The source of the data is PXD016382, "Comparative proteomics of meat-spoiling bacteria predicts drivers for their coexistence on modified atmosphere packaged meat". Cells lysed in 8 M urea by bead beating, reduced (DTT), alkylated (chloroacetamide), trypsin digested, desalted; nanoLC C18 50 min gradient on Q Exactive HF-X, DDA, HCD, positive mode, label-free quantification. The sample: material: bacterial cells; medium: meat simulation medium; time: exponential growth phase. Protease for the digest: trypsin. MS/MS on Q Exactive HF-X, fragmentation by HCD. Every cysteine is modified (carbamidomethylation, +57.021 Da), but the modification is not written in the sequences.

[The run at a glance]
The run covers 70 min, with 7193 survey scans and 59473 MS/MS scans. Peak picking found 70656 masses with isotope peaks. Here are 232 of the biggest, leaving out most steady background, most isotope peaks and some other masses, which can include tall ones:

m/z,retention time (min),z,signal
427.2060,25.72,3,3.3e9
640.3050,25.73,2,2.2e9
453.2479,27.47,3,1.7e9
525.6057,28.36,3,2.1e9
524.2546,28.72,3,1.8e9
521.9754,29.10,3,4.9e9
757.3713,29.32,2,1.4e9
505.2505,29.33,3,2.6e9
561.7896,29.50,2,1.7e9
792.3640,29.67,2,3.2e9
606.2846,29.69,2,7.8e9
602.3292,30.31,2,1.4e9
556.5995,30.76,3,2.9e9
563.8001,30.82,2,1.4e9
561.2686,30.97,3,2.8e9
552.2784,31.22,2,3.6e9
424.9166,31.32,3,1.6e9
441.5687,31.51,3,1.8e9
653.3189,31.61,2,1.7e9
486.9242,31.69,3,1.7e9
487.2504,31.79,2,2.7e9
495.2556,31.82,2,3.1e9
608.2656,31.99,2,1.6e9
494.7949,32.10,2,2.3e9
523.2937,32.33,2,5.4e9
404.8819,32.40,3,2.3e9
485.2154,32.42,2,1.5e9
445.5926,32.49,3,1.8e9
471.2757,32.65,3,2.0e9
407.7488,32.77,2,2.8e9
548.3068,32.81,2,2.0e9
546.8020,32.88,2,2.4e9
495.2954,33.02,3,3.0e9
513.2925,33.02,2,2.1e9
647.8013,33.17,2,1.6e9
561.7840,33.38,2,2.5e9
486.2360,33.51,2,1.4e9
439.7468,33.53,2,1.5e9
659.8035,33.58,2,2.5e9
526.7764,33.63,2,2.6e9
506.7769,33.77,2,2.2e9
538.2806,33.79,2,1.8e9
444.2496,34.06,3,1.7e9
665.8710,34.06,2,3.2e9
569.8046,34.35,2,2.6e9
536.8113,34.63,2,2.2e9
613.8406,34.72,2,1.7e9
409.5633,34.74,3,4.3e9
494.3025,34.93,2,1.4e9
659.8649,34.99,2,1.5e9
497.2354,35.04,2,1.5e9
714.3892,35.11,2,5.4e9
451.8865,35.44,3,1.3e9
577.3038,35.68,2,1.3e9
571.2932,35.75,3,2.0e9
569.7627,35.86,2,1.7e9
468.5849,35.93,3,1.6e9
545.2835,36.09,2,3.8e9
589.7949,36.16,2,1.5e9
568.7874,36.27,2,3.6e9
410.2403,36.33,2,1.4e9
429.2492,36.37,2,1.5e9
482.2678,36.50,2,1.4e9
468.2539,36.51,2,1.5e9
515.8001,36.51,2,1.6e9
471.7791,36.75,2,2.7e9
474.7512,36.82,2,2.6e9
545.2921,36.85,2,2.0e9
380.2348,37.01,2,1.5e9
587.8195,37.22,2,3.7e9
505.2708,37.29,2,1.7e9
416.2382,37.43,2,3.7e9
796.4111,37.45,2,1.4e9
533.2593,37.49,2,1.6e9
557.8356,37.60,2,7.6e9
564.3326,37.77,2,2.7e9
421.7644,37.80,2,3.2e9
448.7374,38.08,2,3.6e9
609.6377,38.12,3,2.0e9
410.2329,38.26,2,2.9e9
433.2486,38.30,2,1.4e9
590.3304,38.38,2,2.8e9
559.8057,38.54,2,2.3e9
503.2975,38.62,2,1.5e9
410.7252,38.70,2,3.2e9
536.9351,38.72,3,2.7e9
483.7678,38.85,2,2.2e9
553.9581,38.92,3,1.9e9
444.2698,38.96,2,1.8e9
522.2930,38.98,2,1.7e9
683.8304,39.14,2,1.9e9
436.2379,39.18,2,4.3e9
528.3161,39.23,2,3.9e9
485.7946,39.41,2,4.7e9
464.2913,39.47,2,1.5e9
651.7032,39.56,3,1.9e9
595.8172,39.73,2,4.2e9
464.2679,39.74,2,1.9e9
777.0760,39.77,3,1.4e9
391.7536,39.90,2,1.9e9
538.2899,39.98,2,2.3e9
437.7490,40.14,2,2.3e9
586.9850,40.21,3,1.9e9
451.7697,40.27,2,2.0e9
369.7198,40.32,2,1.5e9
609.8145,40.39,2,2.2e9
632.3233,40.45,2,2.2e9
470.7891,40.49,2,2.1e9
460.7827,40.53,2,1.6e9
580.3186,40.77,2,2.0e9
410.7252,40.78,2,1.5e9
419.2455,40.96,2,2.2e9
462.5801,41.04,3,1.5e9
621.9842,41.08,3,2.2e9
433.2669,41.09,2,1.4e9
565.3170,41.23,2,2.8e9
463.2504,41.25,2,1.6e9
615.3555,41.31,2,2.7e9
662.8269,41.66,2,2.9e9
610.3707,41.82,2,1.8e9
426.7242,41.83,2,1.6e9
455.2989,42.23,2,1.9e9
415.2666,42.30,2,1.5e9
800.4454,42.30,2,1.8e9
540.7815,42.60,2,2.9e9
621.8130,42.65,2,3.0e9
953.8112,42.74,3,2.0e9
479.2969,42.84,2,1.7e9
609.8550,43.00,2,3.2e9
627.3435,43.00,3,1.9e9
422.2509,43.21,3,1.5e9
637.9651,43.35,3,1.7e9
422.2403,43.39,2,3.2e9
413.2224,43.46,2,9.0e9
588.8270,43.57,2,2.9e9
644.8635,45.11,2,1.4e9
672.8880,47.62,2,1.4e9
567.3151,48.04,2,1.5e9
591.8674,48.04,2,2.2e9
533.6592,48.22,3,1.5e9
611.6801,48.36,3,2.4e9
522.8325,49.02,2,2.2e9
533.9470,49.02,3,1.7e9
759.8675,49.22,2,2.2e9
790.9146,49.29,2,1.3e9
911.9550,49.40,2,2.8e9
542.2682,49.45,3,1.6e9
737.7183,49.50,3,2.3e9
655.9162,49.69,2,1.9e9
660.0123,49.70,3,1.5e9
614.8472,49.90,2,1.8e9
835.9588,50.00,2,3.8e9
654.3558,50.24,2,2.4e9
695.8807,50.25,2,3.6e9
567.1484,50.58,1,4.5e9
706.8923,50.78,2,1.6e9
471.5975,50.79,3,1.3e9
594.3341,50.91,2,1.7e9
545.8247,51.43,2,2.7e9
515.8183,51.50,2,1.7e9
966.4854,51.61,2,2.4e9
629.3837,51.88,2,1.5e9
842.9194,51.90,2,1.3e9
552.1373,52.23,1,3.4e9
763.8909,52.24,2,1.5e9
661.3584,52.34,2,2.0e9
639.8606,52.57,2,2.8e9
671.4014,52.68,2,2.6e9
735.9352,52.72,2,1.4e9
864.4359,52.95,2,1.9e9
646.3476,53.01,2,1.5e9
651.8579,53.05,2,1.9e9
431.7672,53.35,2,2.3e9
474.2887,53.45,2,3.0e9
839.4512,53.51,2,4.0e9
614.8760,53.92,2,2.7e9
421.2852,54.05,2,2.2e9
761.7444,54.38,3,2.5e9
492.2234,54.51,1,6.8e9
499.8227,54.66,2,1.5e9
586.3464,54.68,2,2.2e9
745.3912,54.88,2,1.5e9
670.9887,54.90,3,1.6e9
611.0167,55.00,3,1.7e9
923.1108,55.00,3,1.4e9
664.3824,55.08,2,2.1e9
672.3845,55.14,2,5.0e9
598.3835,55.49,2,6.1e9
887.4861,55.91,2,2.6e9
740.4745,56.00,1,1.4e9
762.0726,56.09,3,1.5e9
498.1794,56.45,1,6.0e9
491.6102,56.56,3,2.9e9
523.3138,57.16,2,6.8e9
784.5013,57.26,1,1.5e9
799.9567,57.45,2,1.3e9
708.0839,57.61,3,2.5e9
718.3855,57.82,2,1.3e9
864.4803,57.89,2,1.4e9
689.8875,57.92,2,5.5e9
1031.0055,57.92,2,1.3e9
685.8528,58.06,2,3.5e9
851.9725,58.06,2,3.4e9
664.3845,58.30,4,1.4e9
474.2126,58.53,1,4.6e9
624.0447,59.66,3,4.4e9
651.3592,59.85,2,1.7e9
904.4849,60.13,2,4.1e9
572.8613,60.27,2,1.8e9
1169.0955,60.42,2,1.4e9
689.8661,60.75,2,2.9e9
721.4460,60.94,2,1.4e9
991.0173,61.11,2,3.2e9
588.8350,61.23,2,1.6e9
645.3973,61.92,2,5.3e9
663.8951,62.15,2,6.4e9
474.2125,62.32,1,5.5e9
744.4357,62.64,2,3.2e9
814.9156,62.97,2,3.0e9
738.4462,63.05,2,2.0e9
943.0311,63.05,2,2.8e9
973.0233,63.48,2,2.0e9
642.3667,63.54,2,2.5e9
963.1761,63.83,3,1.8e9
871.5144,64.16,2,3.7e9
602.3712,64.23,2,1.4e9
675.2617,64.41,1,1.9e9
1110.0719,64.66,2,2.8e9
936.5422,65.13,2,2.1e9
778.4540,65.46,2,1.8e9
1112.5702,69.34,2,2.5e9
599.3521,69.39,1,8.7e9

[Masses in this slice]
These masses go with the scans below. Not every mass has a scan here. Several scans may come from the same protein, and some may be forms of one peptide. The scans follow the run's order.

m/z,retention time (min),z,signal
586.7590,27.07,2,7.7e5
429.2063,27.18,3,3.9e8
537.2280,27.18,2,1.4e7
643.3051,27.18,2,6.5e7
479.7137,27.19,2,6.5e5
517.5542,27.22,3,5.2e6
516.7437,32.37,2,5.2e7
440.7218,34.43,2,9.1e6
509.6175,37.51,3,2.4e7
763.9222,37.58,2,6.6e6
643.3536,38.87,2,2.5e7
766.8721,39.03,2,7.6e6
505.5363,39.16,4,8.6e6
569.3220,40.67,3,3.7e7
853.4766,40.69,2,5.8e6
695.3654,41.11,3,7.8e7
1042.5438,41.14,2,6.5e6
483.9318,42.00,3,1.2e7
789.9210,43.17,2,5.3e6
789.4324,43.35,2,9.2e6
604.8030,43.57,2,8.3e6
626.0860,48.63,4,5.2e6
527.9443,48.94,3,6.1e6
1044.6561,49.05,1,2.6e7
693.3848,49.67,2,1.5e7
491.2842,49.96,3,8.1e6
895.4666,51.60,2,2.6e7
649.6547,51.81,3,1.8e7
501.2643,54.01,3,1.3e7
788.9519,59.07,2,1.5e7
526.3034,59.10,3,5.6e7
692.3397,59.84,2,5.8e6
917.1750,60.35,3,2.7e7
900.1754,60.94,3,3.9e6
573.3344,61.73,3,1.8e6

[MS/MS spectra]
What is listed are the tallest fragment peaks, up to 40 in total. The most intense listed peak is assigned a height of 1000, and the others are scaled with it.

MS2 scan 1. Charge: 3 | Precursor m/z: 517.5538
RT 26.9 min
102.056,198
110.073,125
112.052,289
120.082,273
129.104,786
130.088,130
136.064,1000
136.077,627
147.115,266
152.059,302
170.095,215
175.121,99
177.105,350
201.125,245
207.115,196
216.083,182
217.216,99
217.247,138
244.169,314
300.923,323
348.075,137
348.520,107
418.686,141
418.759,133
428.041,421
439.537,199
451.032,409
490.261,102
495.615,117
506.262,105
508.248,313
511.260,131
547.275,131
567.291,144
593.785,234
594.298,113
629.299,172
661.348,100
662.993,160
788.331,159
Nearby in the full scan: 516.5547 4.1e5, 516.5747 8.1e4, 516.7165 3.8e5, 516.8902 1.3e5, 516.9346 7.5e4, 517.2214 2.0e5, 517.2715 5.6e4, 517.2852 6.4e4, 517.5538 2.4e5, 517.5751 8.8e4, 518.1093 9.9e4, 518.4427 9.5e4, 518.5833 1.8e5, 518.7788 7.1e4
Candidate: not identified

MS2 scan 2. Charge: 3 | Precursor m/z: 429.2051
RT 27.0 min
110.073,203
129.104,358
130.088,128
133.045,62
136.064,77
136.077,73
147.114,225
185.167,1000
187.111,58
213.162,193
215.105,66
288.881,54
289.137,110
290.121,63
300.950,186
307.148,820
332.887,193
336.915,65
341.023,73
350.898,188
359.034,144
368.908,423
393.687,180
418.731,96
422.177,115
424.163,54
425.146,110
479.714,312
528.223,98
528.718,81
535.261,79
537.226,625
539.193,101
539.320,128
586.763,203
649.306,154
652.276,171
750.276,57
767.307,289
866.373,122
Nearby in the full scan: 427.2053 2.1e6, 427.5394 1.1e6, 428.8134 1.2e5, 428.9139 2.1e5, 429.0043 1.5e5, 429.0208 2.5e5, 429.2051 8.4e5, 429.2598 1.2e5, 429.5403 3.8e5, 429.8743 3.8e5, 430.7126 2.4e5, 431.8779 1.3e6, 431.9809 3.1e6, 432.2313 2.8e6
Candidate: LVDGDHNIDCK (99%)
Fragment assignments: 110.073 is H immonium, 129.104 is y1-H2O, 130.088 is y1-NH3, 133.045 is C(cam) immonium, 147.114 is y1, 185.167 is a2, 187.111 is internal-VD-CO, 213.162 is b2, 215.105 is internal-VD, 289.137 is y2-H2O, 290.121 is y2-NH3, 307.148 is y2, 393.687 is y6 2+, 422.177 is y3, 424.163 is internal-GDHN, 425.146 is internal-DGDH, 479.714 is y8 2+, 528.223 is y9-H2O 2+, 528.718 is y9-NH3 2+, 535.261 is y4, 537.226 is y9 2+, 586.763 is y10 2+, 649.306 is y5

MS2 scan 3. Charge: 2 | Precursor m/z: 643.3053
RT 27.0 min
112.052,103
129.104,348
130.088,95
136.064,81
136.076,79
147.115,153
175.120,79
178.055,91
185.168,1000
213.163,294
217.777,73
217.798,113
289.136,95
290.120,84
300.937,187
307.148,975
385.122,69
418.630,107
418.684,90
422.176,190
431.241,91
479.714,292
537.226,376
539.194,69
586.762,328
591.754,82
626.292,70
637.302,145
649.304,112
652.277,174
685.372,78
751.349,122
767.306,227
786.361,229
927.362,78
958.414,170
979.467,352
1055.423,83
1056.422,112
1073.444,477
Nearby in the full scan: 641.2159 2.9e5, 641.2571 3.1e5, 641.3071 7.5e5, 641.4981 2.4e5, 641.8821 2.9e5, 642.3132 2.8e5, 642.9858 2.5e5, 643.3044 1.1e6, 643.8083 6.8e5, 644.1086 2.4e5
The same neutral mass as scan 2, at another charge and at about the same time. Recurring here: that scan's b2, y1, y2, y3, y5, y8 2+, y9 2+ and y10 2+.
Candidate: LVDGDHNIDCK (99%)
Fragment assignments: 129.104 is y1-H2O, 130.088 is y1-NH3, 147.115 is y1, 185.168 is a2, 213.163 is b2, 289.136 is y2-H2O, 290.120 is y2-NH3, 307.148 is y2, 422.176 is y3, 479.714 is y8 2+, 537.226 is y9 2+, 586.762 is y10 2+, 637.302 is b6, 649.304 is y5, 751.349 is b7, 786.361 is y6, 958.414 is y8, 979.467 is b9, 1055.423 is y9-H2O, 1056.422 is y9-NH3, 1073.444 is y9

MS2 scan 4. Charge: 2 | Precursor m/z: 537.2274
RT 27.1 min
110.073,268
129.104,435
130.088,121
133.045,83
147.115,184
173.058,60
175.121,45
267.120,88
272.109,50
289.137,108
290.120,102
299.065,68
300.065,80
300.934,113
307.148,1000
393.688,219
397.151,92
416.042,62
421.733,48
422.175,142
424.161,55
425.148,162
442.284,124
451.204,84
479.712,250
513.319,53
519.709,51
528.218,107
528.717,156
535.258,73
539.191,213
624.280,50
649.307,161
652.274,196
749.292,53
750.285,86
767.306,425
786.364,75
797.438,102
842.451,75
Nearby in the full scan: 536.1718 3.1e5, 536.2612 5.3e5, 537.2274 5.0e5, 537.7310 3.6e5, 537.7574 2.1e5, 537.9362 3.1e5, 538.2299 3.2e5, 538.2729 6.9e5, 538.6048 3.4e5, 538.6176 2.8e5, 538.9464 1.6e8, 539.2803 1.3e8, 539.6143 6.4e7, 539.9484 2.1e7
Compared with scan 2, this peptide measures about 212.15 Da lighter. The two peak together, so the shorter may have broken off the longer in the ion source. Recurring here: that scan's y1, y2, y3, y4, y5, y6 2+ and y8 2+.
Candidate: DGDHNIDCK (99%)
Fragment assignments: 110.073 is H immonium, 129.104 is y1-H2O, 130.088 is y1-NH3, 133.045 is C(cam) immonium, 147.115 is y1, 173.058 is b2, 289.137 is y2-H2O, 290.120 is y2-NH3, 307.148 is y2, 393.688 is y6 2+, 397.151 is a4, 422.175 is y3, 424.161 is internal-GDHN, 425.148 is b4, 451.204 is y7 2+, 479.712 is y8 2+, 528.218 is parent-H2O 2+, 528.717 is parent-NH3 2+, 535.258 is y4, 539.191 is b5, 624.280 is a6, 649.307 is y5, 652.274 is b6, 749.292 is b7-H2O, 750.285 is b7-NH3, 767.306 is b7, 786.364 is y6

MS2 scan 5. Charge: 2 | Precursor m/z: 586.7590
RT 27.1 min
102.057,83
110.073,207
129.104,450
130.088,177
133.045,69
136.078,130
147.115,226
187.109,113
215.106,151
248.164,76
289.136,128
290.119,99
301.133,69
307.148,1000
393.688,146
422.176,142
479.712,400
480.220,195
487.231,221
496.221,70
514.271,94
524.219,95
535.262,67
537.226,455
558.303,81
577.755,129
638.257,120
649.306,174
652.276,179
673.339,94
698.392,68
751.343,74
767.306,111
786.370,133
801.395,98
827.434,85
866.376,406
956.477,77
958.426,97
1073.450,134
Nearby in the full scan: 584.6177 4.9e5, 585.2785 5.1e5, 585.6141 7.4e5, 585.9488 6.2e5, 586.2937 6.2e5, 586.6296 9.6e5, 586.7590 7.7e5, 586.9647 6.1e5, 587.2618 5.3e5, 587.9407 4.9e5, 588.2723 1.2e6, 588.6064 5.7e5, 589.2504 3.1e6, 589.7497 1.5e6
Against scan 4, the neutral mass is about 99.06 Da heavier. Recurring here: scan 4's y1, y2, y3, y4, y5, y6, y6 2+ and y8 2+. Moved by the same mass: scan 4's b4 to 524.219 (b5 here), b5 to 638.257 (b6 here), b6 to 751.343 (b7 here), b7 to 866.376 (b8 here).
Candidate: VDGDHNIDCK (99%)
Fragment assignments: 110.073 is H immonium, 129.104 is y1-H2O, 130.088 is y1-NH3, 133.045 is C(cam) immonium, 147.115 is y1, 187.109 is a2, 215.106 is b2, 289.136 is y2-H2O, 290.119 is y2-NH3, 307.148 is y2, 393.688 is y6 2+, 422.176 is y3, 479.712 is y8 2+, 496.221 is a5, 524.219 is b5, 535.262 is y4, 537.226 is y9 2+, 577.755 is parent-H2O 2+, 638.257 is b6, 649.306 is y5, 751.343 is b7, 786.370 is y6, 866.376 is b8, 958.426 is y8, 1073.450 is y9

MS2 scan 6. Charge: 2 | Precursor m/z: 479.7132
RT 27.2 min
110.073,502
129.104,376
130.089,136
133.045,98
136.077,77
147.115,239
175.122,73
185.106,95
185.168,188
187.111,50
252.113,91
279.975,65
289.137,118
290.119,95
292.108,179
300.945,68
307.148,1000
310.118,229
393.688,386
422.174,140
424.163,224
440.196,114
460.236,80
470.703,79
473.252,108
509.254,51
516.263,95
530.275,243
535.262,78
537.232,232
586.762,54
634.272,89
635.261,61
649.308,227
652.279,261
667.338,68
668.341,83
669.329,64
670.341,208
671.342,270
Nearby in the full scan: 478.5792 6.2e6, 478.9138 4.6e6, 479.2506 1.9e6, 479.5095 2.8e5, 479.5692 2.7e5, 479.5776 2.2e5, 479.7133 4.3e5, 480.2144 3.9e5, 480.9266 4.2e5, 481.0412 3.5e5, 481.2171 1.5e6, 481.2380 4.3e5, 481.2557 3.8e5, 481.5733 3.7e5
Relative to scan 4, the neutral mass is about 115.03 Da lighter. The two peak together, so the shorter may have broken off the longer in the ion source. The peaks in common include that scan's y1, y2, y3, y4, y5 and y6 2+. Shifted by that mass: scan 4's b4 to 310.118 (b3 here), b5 to 424.163 (b4 here), b7 to 652.279 (b6 here).
Candidate: GDHNIDCK (99%)
Fragment assignments: 110.073 is H immonium, 129.104 is y1-H2O, 130.089 is y1-NH3, 133.045 is C(cam) immonium, 147.115 is y1, 252.113 is internal-HN, 289.137 is y2-H2O, 290.119 is y2-NH3, 292.108 is b3-H2O, 307.148 is y2, 310.118 is b3, 393.688 is y6 2+, 422.174 is y3, 424.163 is b4, 470.703 is parent-H2O 2+, 535.262 is y4, 634.272 is b6-H2O, 649.308 is y5, 652.279 is b6

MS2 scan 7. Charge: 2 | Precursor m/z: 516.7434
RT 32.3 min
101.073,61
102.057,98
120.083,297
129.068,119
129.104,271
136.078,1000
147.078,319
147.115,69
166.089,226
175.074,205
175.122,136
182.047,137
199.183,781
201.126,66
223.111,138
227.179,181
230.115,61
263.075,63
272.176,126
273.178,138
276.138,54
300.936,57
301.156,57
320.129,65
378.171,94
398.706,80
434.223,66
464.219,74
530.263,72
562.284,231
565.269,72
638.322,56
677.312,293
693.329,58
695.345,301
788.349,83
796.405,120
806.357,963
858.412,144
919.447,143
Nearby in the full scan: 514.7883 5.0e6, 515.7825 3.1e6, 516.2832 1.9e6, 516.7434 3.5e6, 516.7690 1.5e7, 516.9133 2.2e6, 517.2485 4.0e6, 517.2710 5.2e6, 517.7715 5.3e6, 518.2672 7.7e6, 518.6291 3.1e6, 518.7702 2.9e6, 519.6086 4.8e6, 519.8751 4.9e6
Candidate: SSYGDKTQF (99%)
Fragment assignments: 101.073 is Q immonium, 120.083 is F immonium, 136.078 is Y immonium, 147.078 is a2, 166.089 is y1, 175.074 is b2, 230.115 is internal-TQ, 276.138 is y2-H2O, 301.156 is internal-GDK, 320.129 is b3-H2O, 378.171 is y3-NH3, 464.219 is y8-H2O 2+, 638.322 is y5, 695.345 is y6, 858.412 is y7
Further peaks fit a co-eluting peptide: LIEDQMQR/2 at m/z 516.77, with 175.122 is y1, 227.179 is b2, 434.223 is y3, 562.284 is y4, 677.312 is y5, 806.357 is y6, 919.447 is y7

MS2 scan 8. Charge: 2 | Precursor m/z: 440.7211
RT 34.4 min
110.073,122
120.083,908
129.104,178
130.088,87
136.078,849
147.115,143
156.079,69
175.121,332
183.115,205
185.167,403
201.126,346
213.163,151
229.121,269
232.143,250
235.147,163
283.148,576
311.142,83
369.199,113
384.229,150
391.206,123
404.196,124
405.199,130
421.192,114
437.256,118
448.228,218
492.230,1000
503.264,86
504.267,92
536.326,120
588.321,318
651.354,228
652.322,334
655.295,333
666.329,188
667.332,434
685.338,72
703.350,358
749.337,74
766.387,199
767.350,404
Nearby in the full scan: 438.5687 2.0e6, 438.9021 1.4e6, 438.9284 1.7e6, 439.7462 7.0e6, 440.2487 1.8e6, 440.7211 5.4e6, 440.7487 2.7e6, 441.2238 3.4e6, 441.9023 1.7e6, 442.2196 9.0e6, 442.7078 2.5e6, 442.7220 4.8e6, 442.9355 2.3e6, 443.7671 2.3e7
Candidate: IDGFGPM[+15.9949]K (99%)
Fragment assignments: 120.083 is F immonium, 129.104 is y1-H2O, 130.088 is y1-NH3, 147.115 is y1, 201.126 is a2, 229.121 is b2, 384.229 is y4-CH4SO, 391.206 is y3, 448.228 is y4, 588.321 is y6-CH4SO, 652.322 is y6, 703.350 is y7-CH4SO, 749.337 is y7-H2O, 767.350 is y7

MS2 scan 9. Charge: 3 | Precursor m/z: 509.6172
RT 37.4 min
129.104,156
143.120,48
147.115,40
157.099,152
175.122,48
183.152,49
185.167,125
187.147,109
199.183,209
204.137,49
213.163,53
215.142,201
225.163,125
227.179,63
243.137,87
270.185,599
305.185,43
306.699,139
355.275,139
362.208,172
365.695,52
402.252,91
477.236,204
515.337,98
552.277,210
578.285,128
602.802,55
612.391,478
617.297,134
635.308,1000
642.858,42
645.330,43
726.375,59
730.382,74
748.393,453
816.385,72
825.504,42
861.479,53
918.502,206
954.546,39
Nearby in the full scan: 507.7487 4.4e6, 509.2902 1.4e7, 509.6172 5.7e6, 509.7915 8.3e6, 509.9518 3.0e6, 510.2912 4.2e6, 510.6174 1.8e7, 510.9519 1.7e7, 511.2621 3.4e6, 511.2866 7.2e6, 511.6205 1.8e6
Candidate: LEDSKENVPLINR (99%)
Fragment assignments: 175.122 is y1, 215.142 is a2, 243.137 is b2, 306.699 is y5 2+, 402.252 is y3, 515.337 is y4, 612.391 is y5, 642.858 is y11 2+, 816.385 is b7, 825.504 is y7, 954.546 is y8

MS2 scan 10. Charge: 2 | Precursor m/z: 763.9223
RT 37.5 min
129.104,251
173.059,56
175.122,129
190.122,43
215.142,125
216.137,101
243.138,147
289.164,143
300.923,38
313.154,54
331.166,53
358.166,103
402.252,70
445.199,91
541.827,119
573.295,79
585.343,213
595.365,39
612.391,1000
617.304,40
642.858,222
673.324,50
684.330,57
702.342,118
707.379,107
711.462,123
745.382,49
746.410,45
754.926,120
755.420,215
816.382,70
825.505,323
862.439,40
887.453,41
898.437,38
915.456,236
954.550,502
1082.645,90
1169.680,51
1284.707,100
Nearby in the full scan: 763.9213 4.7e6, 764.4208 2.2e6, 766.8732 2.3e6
The same neutral mass as scan 9, at another charge and at about the same time. Recurring here: that scan's b2, b7, y1, y3, y5, y7, y8 and y11 2+.
Candidate: LEDSKENVPLINR (99%)
Fragment assignments: 175.122 is y1, 215.142 is a2, 216.137 is internal-SK, 243.138 is b2, 289.164 is y2, 313.154 is internal-DSK-H2O, 331.166 is internal-DSK, 358.166 is b3, 402.252 is y3, 445.199 is b4, 541.827 is y9 2+, 573.295 is b5, 585.343 is y10 2+, 595.365 is y5-NH3, 612.391 is y5, 642.858 is y11 2+, 684.330 is b6-H2O, 702.342 is b6, 707.379 is y12 2+, 711.462 is y6, 816.382 is b7, 825.505 is y7, 887.453 is a8, 915.456 is b8, 954.550 is y8, 1082.645 is y9, 1169.680 is y10, 1284.707 is y11

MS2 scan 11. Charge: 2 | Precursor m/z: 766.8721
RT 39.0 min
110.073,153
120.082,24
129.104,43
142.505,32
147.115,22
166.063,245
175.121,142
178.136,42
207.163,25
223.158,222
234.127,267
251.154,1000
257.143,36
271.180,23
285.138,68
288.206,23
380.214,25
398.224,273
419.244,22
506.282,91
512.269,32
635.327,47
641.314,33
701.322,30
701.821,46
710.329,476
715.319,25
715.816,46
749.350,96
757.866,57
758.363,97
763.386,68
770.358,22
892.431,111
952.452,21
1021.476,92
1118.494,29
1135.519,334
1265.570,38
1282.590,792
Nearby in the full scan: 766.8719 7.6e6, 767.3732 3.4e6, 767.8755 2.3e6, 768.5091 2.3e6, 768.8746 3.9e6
Candidate: LHFNEEQESMIR (99%)
Fragment assignments: 110.073 is H immonium, 120.082 is F immonium, 175.121 is y1, 223.158 is a2, 251.154 is b2, 257.143 is internal-HF-CO, 271.180 is y2-NH3, 285.138 is internal-HF, 288.206 is y2, 380.214 is b3-H2O, 398.224 is b3, 419.244 is y3, 506.282 is y4, 512.269 is b4, 635.327 is y5, 641.314 is b5, 701.322 is y11-H2O 2+, 701.821 is y11-NH3 2+, 710.329 is y11 2+, 757.866 is parent-H2O 2+, 758.363 is parent-NH3 2+, 763.386 is y6, 770.358 is b6, 892.431 is y7, 1021.476 is y8, 1118.494 is y9-NH3, 1135.519 is y9, 1265.570 is y10-NH3, 1282.590 is y10

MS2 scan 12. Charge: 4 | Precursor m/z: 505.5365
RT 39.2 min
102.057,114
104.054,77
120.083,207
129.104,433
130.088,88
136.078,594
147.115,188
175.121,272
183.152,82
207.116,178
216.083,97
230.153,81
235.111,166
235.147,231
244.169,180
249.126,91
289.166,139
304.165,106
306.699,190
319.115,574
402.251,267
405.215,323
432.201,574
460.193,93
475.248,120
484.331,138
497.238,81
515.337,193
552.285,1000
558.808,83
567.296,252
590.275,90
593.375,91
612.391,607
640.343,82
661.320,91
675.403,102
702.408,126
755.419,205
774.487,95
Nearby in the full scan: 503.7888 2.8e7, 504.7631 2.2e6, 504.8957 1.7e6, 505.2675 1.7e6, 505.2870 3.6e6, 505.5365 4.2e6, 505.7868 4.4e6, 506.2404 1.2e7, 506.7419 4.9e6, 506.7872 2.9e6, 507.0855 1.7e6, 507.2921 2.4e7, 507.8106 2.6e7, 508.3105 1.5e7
Candidate: VYTKLEDSKENVPLINR via the M+1 peak (90%)
Fragment assignments: 102.057 is E immonium, 136.078 is Y immonium, 175.121 is y1, 235.147 is a2, 289.166 is y2, 306.699 is y5 2+, 402.251 is y3, 515.337 is y4, 612.391 is y5

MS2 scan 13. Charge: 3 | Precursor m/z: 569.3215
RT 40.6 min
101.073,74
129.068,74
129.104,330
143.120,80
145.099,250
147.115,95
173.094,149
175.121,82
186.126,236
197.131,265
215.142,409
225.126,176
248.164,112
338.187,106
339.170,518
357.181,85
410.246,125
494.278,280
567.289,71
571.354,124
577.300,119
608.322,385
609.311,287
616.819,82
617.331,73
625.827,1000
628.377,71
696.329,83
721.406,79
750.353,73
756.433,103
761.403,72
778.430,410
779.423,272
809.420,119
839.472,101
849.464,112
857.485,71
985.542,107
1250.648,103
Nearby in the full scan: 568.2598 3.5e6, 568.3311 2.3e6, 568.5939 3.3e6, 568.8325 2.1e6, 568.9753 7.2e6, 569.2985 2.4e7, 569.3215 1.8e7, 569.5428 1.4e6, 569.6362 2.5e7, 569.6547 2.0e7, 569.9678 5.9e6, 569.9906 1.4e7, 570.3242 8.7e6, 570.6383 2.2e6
Candidate: KLSEIGQTAGLNGVYR (99%)
Fragment assignments: 101.073 is Q immonium, 175.121 is y1, 338.187 is y2, 494.278 is y4, 571.354 is b5, 608.322 is y5, 628.377 is b6, 721.406 is y6, 756.433 is b7, 761.403 is y7-NH3, 778.430 is y7, 839.472 is b8-H2O, 849.464 is y8, 857.485 is b8, 985.542 is b10
Further peaks fit a co-eluting peptide: EINVPSEKLESTMTK/3 at m/z 569.30, with 147.115 is y1, 248.164 is y2, 357.181 is b3, 567.289 is y5, 696.329 is y6, 809.420 is y7, 1250.648 is y11

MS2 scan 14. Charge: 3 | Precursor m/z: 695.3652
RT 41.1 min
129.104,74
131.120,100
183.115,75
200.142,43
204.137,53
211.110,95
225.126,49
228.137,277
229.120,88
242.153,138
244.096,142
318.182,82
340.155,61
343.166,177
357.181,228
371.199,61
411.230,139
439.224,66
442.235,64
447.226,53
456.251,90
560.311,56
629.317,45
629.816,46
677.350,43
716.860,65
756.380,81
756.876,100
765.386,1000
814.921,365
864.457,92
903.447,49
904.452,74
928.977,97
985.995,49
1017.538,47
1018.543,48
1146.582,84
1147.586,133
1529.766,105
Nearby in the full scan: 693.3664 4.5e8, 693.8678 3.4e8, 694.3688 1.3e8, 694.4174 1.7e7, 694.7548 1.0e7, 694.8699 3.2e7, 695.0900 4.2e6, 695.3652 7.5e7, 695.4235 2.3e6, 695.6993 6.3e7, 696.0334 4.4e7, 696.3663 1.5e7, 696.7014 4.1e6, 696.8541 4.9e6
Candidate: INEVVPSDEADKNILENGK (99%)
Fragment assignments: 129.104 is y1-H2O, 200.142 is a2, 204.137 is y2, 211.110 is b2-NH3, 228.137 is b2, 229.120 is internal-EV, 244.096 is internal-NE, 318.182 is y3, 340.155 is b3-NH3, 343.166 is internal-NEV, 357.181 is b3, 439.224 is b4-NH3, 442.235 is internal-NEVV, 447.226 is y4, 456.251 is b4, 560.311 is y5, 716.860 is y13 2+, 756.380 is y14-H2O 2+, 756.876 is y14-NH3 2+, 765.386 is y14 2+, 814.921 is y15 2+, 864.457 is y16 2+, 928.977 is y17 2+, 985.995 is y18 2+, 1529.766 is y14

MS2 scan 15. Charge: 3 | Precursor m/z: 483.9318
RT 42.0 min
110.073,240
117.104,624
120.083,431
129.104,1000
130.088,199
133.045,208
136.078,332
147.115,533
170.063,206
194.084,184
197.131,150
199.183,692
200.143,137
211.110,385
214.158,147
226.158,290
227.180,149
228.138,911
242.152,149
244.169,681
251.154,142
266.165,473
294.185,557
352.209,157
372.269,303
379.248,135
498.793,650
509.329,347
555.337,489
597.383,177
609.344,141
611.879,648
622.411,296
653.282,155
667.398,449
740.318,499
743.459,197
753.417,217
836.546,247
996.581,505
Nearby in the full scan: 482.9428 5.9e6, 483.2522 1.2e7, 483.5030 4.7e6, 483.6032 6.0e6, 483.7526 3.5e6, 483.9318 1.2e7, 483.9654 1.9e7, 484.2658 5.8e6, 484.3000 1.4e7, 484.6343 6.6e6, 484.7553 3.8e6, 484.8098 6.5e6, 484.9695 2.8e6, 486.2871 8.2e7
Candidate: IKNLAGLSDEDFK (90%)
Fragment assignments: 120.083 is F immonium, 129.104 is y1-H2O, 130.088 is y1-NH3, 147.115 is y1, 226.158 is b4-H2O 2+, 294.185 is y2, 597.383 is b6, 653.282 is y5, 740.318 is y6
Further peaks fit a co-eluting peptide: VQLICTLIHKPK/3 at m/z 483.97, with 228.138 is b2, 244.169 is y2, 509.329 is y4, 622.411 is y5, 836.546 is y7, 996.581 is y8

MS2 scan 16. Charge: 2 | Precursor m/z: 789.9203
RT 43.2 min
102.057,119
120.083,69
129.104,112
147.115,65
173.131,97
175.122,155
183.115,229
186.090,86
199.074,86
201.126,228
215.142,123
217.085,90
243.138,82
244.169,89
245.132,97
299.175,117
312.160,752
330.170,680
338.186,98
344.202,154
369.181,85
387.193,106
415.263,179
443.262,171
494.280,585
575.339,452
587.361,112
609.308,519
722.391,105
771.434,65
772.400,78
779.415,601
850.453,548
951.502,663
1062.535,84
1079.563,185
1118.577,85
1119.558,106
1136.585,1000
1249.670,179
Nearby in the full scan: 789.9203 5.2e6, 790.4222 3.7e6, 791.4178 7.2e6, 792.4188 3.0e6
Relative to scan 13, the neutral mass is about 127.12 Da lighter. Recurring here: that scan's y1, y2 and y4.
Candidate: LSEIGQTAGLN[+0.9840]GVYR (99%)
Fragment assignments: 102.057 is E immonium, 173.131 is a2, 175.122 is y1, 183.115 is b2-H2O, 186.090 is internal-GQ, 199.074 is internal-SE-H2O, 201.126 is b2, 215.142 is internal-EI-CO, 217.085 is internal-SE, 243.138 is internal-EI, 299.175 is internal-IGQ, 312.160 is b3-H2O, 330.170 is b3, 338.186 is y2, 387.193 is internal-SEIG, 494.280 is y4, 609.308 is y5, 722.391 is y6, 779.415 is y7, 850.453 is y8, 951.502 is y9, 1062.535 is y10-NH3, 1079.563 is y10, 1118.577 is y11-H2O, 1119.558 is y11-NH3, 1136.585 is y11, 1249.670 is y12

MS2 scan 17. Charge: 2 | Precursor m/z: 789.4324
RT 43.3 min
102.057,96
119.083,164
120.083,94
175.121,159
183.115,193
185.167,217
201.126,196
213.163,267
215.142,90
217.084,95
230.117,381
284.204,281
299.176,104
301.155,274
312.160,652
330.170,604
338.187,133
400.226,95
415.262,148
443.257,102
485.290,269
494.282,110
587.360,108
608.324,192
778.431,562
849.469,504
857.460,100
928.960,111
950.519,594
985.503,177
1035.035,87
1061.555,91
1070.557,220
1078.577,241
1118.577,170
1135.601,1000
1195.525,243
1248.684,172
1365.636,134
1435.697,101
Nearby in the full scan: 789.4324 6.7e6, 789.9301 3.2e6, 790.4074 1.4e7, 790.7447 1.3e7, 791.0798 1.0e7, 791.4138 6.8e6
Against scan 16, the neutral mass is about 0.98 Da lighter. Recurring here: scan 16's b2, b3, y1, y2 and y4. Shifted by that mass: scan 16's y5 to 608.324, y7 to 778.431, y8 to 849.469, y9 to 950.519, y10 to 1078.577.
Candidate: LSEIGQTAGLNGVYR (99%)
Fragment assignments: 102.057 is E immonium, 175.121 is y1, 183.115 is b2-H2O, 201.126 is b2, 217.084 is internal-SE, 230.117 is internal-QT, 299.176 is internal-IGQ, 301.155 is internal-QTA, 312.160 is b3-H2O, 330.170 is b3, 338.187 is y2, 400.226 is internal-IGQT, 415.262 is a4, 443.257 is b4, 494.282 is y4, 608.324 is y5, 778.431 is y7, 849.469 is y8, 950.519 is y9, 1061.555 is y10-NH3, 1078.577 is y10, 1118.577 is y11-NH3, 1135.601 is y11, 1248.684 is y12

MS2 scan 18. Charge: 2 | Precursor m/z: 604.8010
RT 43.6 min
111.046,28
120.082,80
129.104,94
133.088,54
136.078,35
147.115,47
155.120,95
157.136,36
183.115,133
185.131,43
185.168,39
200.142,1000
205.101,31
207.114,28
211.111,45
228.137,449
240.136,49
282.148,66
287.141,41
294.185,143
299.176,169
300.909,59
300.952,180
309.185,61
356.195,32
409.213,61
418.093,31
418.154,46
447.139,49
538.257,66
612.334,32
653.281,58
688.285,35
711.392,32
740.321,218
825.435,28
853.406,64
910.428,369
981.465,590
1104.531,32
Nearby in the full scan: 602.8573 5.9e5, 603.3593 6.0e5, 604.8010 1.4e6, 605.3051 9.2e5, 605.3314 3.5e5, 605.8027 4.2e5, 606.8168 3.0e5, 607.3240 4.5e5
Against scan 15, this peptide measures about 241.19 Da lighter. Shared peaks include scan 15's y1, y2, y5 and y6. Moved by the same mass: that scan's b6 to 356.195 (b4 here).
Candidate: NLAGLSDEDFK (99%)
Fragment assignments: 120.082 is F immonium, 129.104 is y1-H2O, 147.115 is y1, 157.136 is internal-LA-CO, 185.131 is internal-LA, 200.142 is a2, 211.111 is b2-NH3, 228.137 is b2, 282.148 is b3-NH3, 294.185 is y2, 299.176 is b3, 356.195 is b4, 409.213 is y3, 447.139 is internal-SDED, 538.257 is y4, 653.281 is y5, 740.321 is y6, 853.406 is y7, 910.428 is y8, 981.465 is y9

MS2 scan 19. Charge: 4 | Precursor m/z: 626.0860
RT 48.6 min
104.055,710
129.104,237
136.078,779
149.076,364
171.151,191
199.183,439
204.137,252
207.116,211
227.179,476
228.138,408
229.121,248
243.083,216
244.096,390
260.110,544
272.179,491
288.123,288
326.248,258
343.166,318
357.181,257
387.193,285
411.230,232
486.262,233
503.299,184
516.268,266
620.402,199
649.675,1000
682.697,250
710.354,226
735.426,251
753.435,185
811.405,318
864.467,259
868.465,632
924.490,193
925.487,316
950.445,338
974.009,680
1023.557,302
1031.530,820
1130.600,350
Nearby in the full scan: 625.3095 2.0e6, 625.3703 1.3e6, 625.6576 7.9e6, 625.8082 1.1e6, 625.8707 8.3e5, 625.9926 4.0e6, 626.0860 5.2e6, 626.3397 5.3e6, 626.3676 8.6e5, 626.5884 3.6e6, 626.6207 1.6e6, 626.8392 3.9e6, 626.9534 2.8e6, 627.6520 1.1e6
Relative to scan 14, the neutral mass is about 417.24 Da heavier. The peaks in common include scan 14's b2 and b3. Moved by the same mass, divided by the ion's charge: scan 14's y3 to 735.426 (y6 here), y4 to 864.467 (y7 here), y13 2+ to 925.487 (y16 2+ here), y14 2+ to 974.009 (y17 2+ here).
Candidate: INEVVPSDEADKNILEN[+0.9840]GKIFR (90%)
Fragment assignments: 228.138 is b2, 343.166 is internal-NEV, 357.181 is b3, 620.402 is y5, 649.675 is y17 3+, 682.697 is y18 3+, 735.426 is y6, 864.467 is y7, 925.487 is y16 2+, 974.009 is y17 2+

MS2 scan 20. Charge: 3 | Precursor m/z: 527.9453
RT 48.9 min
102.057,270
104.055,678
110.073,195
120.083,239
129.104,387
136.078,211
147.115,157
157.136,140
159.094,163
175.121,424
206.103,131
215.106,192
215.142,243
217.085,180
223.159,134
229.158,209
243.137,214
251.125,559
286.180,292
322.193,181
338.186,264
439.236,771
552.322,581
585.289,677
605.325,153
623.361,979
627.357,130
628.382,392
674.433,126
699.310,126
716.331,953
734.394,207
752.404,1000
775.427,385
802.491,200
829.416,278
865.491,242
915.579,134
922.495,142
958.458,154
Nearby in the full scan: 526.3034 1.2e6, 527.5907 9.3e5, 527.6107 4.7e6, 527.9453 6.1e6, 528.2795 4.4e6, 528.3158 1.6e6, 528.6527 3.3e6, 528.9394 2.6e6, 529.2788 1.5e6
Candidate: KGNGPMMIEALTYR via the M+1 peak (99%)
Fragment assignments: 102.057 is E immonium, 104.055 is M immonium, 136.078 is Y immonium, 175.121 is y1, 215.142 is internal-LT, 243.137 is internal-IE, 286.180 is internal-ALT, 338.186 is y2, 439.236 is y3, 552.322 is y4, 585.289 is b6, 623.361 is y5, 699.310 is b7-NH3, 716.331 is b7, 734.394 is y6-H2O, 752.404 is y6, 829.416 is b8, 865.491 is y7, 958.458 is b9

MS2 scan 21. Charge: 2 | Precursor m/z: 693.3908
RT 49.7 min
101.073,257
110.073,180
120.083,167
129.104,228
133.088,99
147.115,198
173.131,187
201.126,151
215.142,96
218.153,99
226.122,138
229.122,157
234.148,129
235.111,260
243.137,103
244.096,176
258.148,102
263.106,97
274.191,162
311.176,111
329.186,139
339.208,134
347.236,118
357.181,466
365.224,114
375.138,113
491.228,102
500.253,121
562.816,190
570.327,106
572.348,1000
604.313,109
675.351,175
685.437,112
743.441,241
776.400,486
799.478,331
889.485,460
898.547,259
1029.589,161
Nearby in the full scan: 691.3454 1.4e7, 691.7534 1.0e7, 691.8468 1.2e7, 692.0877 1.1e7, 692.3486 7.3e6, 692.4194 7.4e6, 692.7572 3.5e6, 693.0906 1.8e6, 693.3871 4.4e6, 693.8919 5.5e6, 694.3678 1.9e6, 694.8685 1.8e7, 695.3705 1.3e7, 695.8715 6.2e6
Candidate: IDQMVNIPQLSK (90%)
Fragment assignments: 101.073 is Q immonium, 129.104 is y1-H2O, 147.115 is y1, 201.126 is a2, 229.122 is b2, 234.148 is y2, 329.186 is a3, 339.208 is internal-IPQ, 347.236 is y3, 357.181 is b3, 375.138 is internal-DQM, 570.327 is y10-H2O 2+, 572.348 is y5, 685.437 is y6, 799.478 is y7, 898.547 is y8, 1029.589 is y9

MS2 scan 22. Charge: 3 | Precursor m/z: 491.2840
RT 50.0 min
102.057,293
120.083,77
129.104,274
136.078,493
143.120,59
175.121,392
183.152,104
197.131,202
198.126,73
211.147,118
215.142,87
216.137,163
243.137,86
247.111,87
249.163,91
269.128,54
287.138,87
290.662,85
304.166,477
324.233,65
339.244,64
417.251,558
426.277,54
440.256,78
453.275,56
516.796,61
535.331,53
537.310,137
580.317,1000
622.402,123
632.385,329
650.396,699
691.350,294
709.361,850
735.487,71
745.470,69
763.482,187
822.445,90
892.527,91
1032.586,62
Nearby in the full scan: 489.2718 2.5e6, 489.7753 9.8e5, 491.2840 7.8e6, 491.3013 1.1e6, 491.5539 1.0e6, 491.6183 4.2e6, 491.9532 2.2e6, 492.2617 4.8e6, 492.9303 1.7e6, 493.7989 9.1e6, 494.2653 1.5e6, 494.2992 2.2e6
Candidate: [-18.0106]-ELSKPLIEYIER (65%)
Fragment assignments: 102.057 is E immonium, 136.078 is Y immonium, 175.121 is y1, 183.152 is internal-PL-CO, 197.131 is a2, 198.126 is internal-SK-H2O, 211.147 is internal-PL, 215.142 is internal-IE-CO, 216.137 is internal-SK, 243.137 is internal-IE, 287.138 is y2-NH3, 290.662 is y4 2+, 304.166 is y2, 324.233 is internal-PLI, 339.244 is internal-KPL, 417.251 is y3, 426.277 is internal-LSKP, 440.256 is b4, 453.275 is internal-PLIE, 516.796 is y8 2+, 537.310 is b5, 580.317 is y4, 622.402 is a6, 632.385 is b6-H2O, 650.396 is b6, 691.350 is y5-H2O, 709.361 is y5, 735.487 is a7, 745.470 is b7-H2O, 763.482 is b7, 822.445 is y6, 892.527 is b8, 1032.586 is y8

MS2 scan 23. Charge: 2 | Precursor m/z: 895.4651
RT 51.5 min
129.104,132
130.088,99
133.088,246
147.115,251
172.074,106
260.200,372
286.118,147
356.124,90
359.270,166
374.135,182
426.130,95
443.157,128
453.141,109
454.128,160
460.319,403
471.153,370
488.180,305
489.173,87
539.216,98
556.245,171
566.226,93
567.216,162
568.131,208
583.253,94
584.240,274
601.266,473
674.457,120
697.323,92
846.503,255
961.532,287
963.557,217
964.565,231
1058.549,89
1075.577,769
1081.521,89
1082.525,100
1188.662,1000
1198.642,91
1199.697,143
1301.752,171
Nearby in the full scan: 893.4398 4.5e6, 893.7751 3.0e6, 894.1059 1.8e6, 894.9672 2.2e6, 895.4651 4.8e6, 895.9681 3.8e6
Candidate: DSNGNILNDGDTITVIK via the M+1 peak (99%)
Fragment assignments: 129.104 is y1-H2O, 130.088 is y1-NH3, 147.115 is y1, 172.074 is internal-NG, 260.200 is y2, 286.118 is internal-NGN, 356.124 is b4-H2O, 359.270 is y3, 374.135 is b4, 460.319 is y4, 471.153 is b5-NH3, 488.180 is b5, 583.253 is b6-H2O, 584.240 is b6-NH3, 601.266 is b6, 674.457 is y6, 697.323 is b7-NH3, 846.503 is y8, 961.532 is y9, 1058.549 is y10-NH3, 1075.577 is y10, 1188.662 is y11, 1301.752 is y12

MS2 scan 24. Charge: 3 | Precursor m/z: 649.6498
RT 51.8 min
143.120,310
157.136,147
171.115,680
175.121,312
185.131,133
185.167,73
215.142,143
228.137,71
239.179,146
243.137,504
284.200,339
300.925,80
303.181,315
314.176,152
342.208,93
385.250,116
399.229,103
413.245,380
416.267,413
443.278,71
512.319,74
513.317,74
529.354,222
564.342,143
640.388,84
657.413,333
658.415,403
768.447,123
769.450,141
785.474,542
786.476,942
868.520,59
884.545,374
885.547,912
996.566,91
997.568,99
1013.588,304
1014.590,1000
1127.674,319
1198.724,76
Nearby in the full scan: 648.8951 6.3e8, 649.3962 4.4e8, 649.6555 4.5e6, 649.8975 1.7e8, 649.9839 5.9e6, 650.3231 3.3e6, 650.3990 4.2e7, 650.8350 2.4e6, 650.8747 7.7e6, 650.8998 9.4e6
Candidate: not identified

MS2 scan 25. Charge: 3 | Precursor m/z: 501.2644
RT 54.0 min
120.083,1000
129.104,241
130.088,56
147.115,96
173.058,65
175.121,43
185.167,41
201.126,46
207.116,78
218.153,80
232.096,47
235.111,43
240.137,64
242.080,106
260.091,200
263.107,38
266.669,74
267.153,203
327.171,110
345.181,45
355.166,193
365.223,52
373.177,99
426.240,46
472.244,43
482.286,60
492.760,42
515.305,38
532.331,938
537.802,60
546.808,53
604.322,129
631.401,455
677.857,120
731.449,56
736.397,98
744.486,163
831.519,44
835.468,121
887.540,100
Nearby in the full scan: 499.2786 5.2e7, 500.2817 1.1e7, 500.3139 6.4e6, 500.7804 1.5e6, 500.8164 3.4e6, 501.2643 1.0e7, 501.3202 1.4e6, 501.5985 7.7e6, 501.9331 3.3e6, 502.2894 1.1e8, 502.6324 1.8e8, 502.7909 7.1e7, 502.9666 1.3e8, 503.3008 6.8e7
Candidate: FFDEKVEELFAK (99%)
Fragment assignments: 120.083 is F immonium, 129.104 is y1-H2O, 130.088 is y1-NH3, 147.115 is y1, 201.126 is y2-NH3, 218.153 is y2, 267.153 is a2, 355.166 is internal-DEK-H2O, 365.223 is y3, 373.177 is internal-DEK, 472.244 is internal-DEKV, 482.286 is y8 2+, 537.802 is y9-H2O 2+, 546.808 is y9 2+, 604.322 is y10 2+, 677.857 is y11 2+, 736.397 is y6, 835.468 is y7

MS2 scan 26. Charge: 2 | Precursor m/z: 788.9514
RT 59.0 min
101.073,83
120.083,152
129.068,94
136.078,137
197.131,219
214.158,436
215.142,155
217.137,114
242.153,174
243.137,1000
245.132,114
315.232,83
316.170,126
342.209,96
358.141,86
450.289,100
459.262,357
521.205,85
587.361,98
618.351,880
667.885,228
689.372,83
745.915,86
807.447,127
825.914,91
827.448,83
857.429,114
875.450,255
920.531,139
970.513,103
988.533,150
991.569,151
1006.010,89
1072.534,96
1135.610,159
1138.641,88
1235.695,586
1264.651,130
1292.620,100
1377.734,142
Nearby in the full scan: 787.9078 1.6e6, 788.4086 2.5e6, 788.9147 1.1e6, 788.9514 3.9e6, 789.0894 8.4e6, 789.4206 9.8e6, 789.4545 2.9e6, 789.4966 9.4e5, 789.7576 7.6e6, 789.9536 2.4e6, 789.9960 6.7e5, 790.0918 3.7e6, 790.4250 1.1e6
Candidate: IEVPFALELDRFK (99%)
Fragment assignments: 120.083 is F immonium, 197.131 is internal-VP, 215.142 is a2, 217.137 is internal-PF-CO, 243.137 is b2, 245.132 is internal-PF, 316.170 is internal-PFA, 342.209 is b3, 450.289 is y3, 618.351 is y10 2+, 667.885 is y11 2+, 807.447 is y6, 920.531 is y7, 991.569 is y8, 1138.641 is y9, 1235.695 is y10
Further peaks fit a co-eluting peptide: QIINDQYILEFICQKPNTK/3 at m/z 789.08, with 242.153 is b2, 459.262 is y4, 587.361 is y5, 875.450 is y7, 988.533 is y8, 1135.610 is y9, 1264.651 is y10, 1377.734 is y11

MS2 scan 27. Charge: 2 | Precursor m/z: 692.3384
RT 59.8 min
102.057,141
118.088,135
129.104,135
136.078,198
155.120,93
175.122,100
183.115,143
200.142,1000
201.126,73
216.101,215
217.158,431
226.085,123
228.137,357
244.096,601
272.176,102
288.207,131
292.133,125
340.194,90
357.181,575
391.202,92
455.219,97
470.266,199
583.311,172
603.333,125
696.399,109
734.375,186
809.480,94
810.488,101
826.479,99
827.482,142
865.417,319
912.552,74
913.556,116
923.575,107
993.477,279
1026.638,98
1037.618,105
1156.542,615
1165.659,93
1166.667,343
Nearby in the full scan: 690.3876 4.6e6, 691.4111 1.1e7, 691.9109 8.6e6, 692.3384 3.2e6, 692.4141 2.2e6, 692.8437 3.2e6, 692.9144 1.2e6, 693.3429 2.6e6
Candidate: NIYQMMWEIR (99%)
Fragment assignments: 102.057 is E immonium, 136.078 is Y immonium, 175.122 is y1, 200.142 is a2, 228.137 is b2, 288.207 is y2, 292.133 is internal-YQ, 391.202 is b3, 603.333 is y4, 734.375 is y5, 865.417 is y6, 993.477 is y7, 1156.542 is y8
Further peaks fit a co-eluting peptide: NELLLKDPLEVV/2 at m/z 691.41, with 118.088 is y1, 217.158 is y2, 244.096 is b2, 357.181 is b3, 470.266 is b4, 826.479 is b7, 912.552 is y8, 1165.659 is b10

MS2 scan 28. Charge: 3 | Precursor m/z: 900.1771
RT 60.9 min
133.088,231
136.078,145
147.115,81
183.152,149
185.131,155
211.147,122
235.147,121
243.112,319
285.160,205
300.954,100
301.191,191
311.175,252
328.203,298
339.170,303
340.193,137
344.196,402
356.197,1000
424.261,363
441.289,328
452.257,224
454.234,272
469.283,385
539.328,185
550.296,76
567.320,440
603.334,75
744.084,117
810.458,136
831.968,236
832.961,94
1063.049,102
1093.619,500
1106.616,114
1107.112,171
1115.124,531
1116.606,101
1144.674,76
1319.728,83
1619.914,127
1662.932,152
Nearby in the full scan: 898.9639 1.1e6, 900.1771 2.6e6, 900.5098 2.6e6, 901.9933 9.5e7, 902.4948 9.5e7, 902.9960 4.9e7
Candidate: unassigned

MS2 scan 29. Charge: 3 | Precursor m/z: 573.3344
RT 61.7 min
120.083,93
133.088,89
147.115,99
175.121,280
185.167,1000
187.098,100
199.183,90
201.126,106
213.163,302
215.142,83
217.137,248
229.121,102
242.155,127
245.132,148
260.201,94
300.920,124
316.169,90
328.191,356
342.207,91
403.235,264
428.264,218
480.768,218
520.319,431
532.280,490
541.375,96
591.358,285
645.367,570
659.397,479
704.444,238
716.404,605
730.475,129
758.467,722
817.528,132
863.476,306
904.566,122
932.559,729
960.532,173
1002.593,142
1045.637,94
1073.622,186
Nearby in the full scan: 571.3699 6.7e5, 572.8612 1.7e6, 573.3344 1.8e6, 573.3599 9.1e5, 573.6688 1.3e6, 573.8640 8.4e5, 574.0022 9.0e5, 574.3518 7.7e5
Candidate: IFRIEVPFALELDR (99%)
Fragment assignments: 120.083 is F immonium, 175.121 is y1, 201.126 is internal-EV-CO, 217.137 is internal-PF-CO, 229.121 is internal-EV, 245.132 is internal-PF, 316.169 is internal-PFA, 342.207 is internal-IEV, 403.235 is y3, 428.264 is b7 2+, 480.768 is y8 2+, 532.280 is y4, 645.367 is y5, 659.397 is b5, 716.404 is y6, 730.475 is a6, 758.467 is b6, 863.476 is y7, 960.532 is y8, 1002.593 is b8, 1073.622 is b9
Further peaks fit a co-eluting peptide: VIDLLAPYLK/2 at m/z 572.86, with 147.115 is y1, 213.163 is b2, 260.201 is y2, 328.191 is b3, 520.319 is y4, 591.358 is y5, 704.444 is y6, 817.528 is y7, 932.559 is y8, 1045.637 is y9

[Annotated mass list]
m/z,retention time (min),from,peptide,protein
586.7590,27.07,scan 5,VDGDHNIDCK,Alkylphosphonate utilization protein (A0A2R7ZRJ2)
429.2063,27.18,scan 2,LVDGDHNIDCK,Alkylphosphonate utilization protein (A0A2R7ZRJ2)
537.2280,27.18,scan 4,DGDHNIDCK,Alkylphosphonate utilization protein (A0A2R7ZRJ2)
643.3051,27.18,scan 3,LVDGDHNIDCK,Alkylphosphonate utilization protein (A0A2R7ZRJ2)
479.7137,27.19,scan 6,GDHNIDCK,Alkylphosphonate utilization protein (A0A2R7ZRJ2)
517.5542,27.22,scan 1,unassigned,-
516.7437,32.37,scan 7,SSYGDKTQF,Bacteriocin immunity protein (A0AAW8RCY6)
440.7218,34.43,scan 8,IDGFGPM[+15.9949]K,Alkylphosphonate utilization protein (A0A2R7ZRJ2)
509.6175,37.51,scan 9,LEDSKENVPLINR,Bacteriocin immunity protein (A0AAW8RCY6)
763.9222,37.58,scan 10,LEDSKENVPLINR,Bacteriocin immunity protein (A0AAW8RCY6)
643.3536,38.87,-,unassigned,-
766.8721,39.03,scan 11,LHFNEEQESMIR,Bacteriocin immunity protein (A0AAW8RCY6)
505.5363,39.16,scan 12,VYTKLEDSKENVPLINR via the M+1 peak,Bacteriocin immunity protein (A0AAW8RCY6)
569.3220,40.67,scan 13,KLSEIGQTAGLNGVYR,Bacteriocin immunity protein (A0AAW8RCY6)
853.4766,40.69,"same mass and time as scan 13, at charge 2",KLSEIGQTAGLNGVYR,Bacteriocin immunity protein (A0AAW8RCY6)
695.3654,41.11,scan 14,INEVVPSDEADKNILENGK,DUF1149 domain-containing protein (A0A5F0N635)
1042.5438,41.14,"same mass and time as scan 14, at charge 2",INEVVPSDEADKNILENGK,DUF1149 domain-containing protein (A0A5F0N635)
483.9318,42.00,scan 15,IKNLAGLSDEDFK,Pyruvate dehydrogenase (A0A2R7ZVM7)
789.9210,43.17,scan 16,LSEIGQTAGLN[+0.9840]GVYR,Bacteriocin immunity protein (A0AAW8RCY6)
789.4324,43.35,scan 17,LSEIGQTAGLNGVYR,Bacteriocin immunity protein (A0AAW8RCY6)
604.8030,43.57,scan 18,NLAGLSDEDFK,Pyruvate dehydrogenase (A0A2R7ZVM7)
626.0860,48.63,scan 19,INEVVPSDEADKNILEN[+0.9840]GKIFR,DUF1149 domain-containing protein (A0A5F0N635)
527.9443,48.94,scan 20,KGNGPMMIEALTYR via the M+1 peak,Pyruvate dehydrogenase (A0A2R7ZVM7)
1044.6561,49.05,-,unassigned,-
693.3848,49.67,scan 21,IDQMVNIPQLSK,Pyruvate dehydrogenase (A0A2R7ZVM7)
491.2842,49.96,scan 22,[-18.0106]-ELSKPLIEYIER (uncertain),"DUF1149 domain-containing protein (A0A5F0N635), if the peptide is right"
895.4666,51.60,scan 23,DSNGNILNDGDTITVIK via the M+1 peak,Alkylphosphonate utilization protein (A0A2R7ZRJ2)
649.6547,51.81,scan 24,unassigned,-
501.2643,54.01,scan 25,FFDEKVEELFAK,Pyruvate dehydrogenase (A0A2R7ZVM7)
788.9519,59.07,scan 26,IEVPFALELDRFK,DUF1149 domain-containing protein (A0A5F0N635)
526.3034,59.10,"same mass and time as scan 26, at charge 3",IEVPFALELDRFK,DUF1149 domain-containing protein (A0A5F0N635)
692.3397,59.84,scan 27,NIYQMMWEIR,Pyruvate dehydrogenase (A0A2R7ZVM7)
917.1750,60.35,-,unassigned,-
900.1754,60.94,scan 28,unassigned,-
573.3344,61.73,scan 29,IFRIEVPFALELDR,DUF1149 domain-containing protein (A0A5F0N635)

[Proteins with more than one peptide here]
- Scans 2, 3, 4, 5, 6, 8 and 23: 6 peptides of Alkylphosphonate utilization protein (CKN69_03315, A0A2R7ZRJ2). These scans cover residues 47-63 and 85-103 of its 112 residues.
- Scans 7, 9, 10, 11, 12, 13, 16 and 17: 6 peptides of Bacteriocin immunity protein (MX635_10160, A0AAW8RCY6). These scans cover residues 31-47 and 61-97 of its 97 residues.
- Scans 14, 19, 26 and 29: 4 peptides of DUF1149 domain-containing protein (CKN69_00755, A0A5F0N635). These scans cover residues 32-66 of its 127 residues. Scan 22 may belong here too.
- Scans 15, 18, 20, 21, 25 and 27: 6 peptides of Pyruvate dehydrogenase (CKN69_08860, A0A2R7ZVM7). These scans cover residues 5-39, 190-201 and 234-247 of its 329 residues.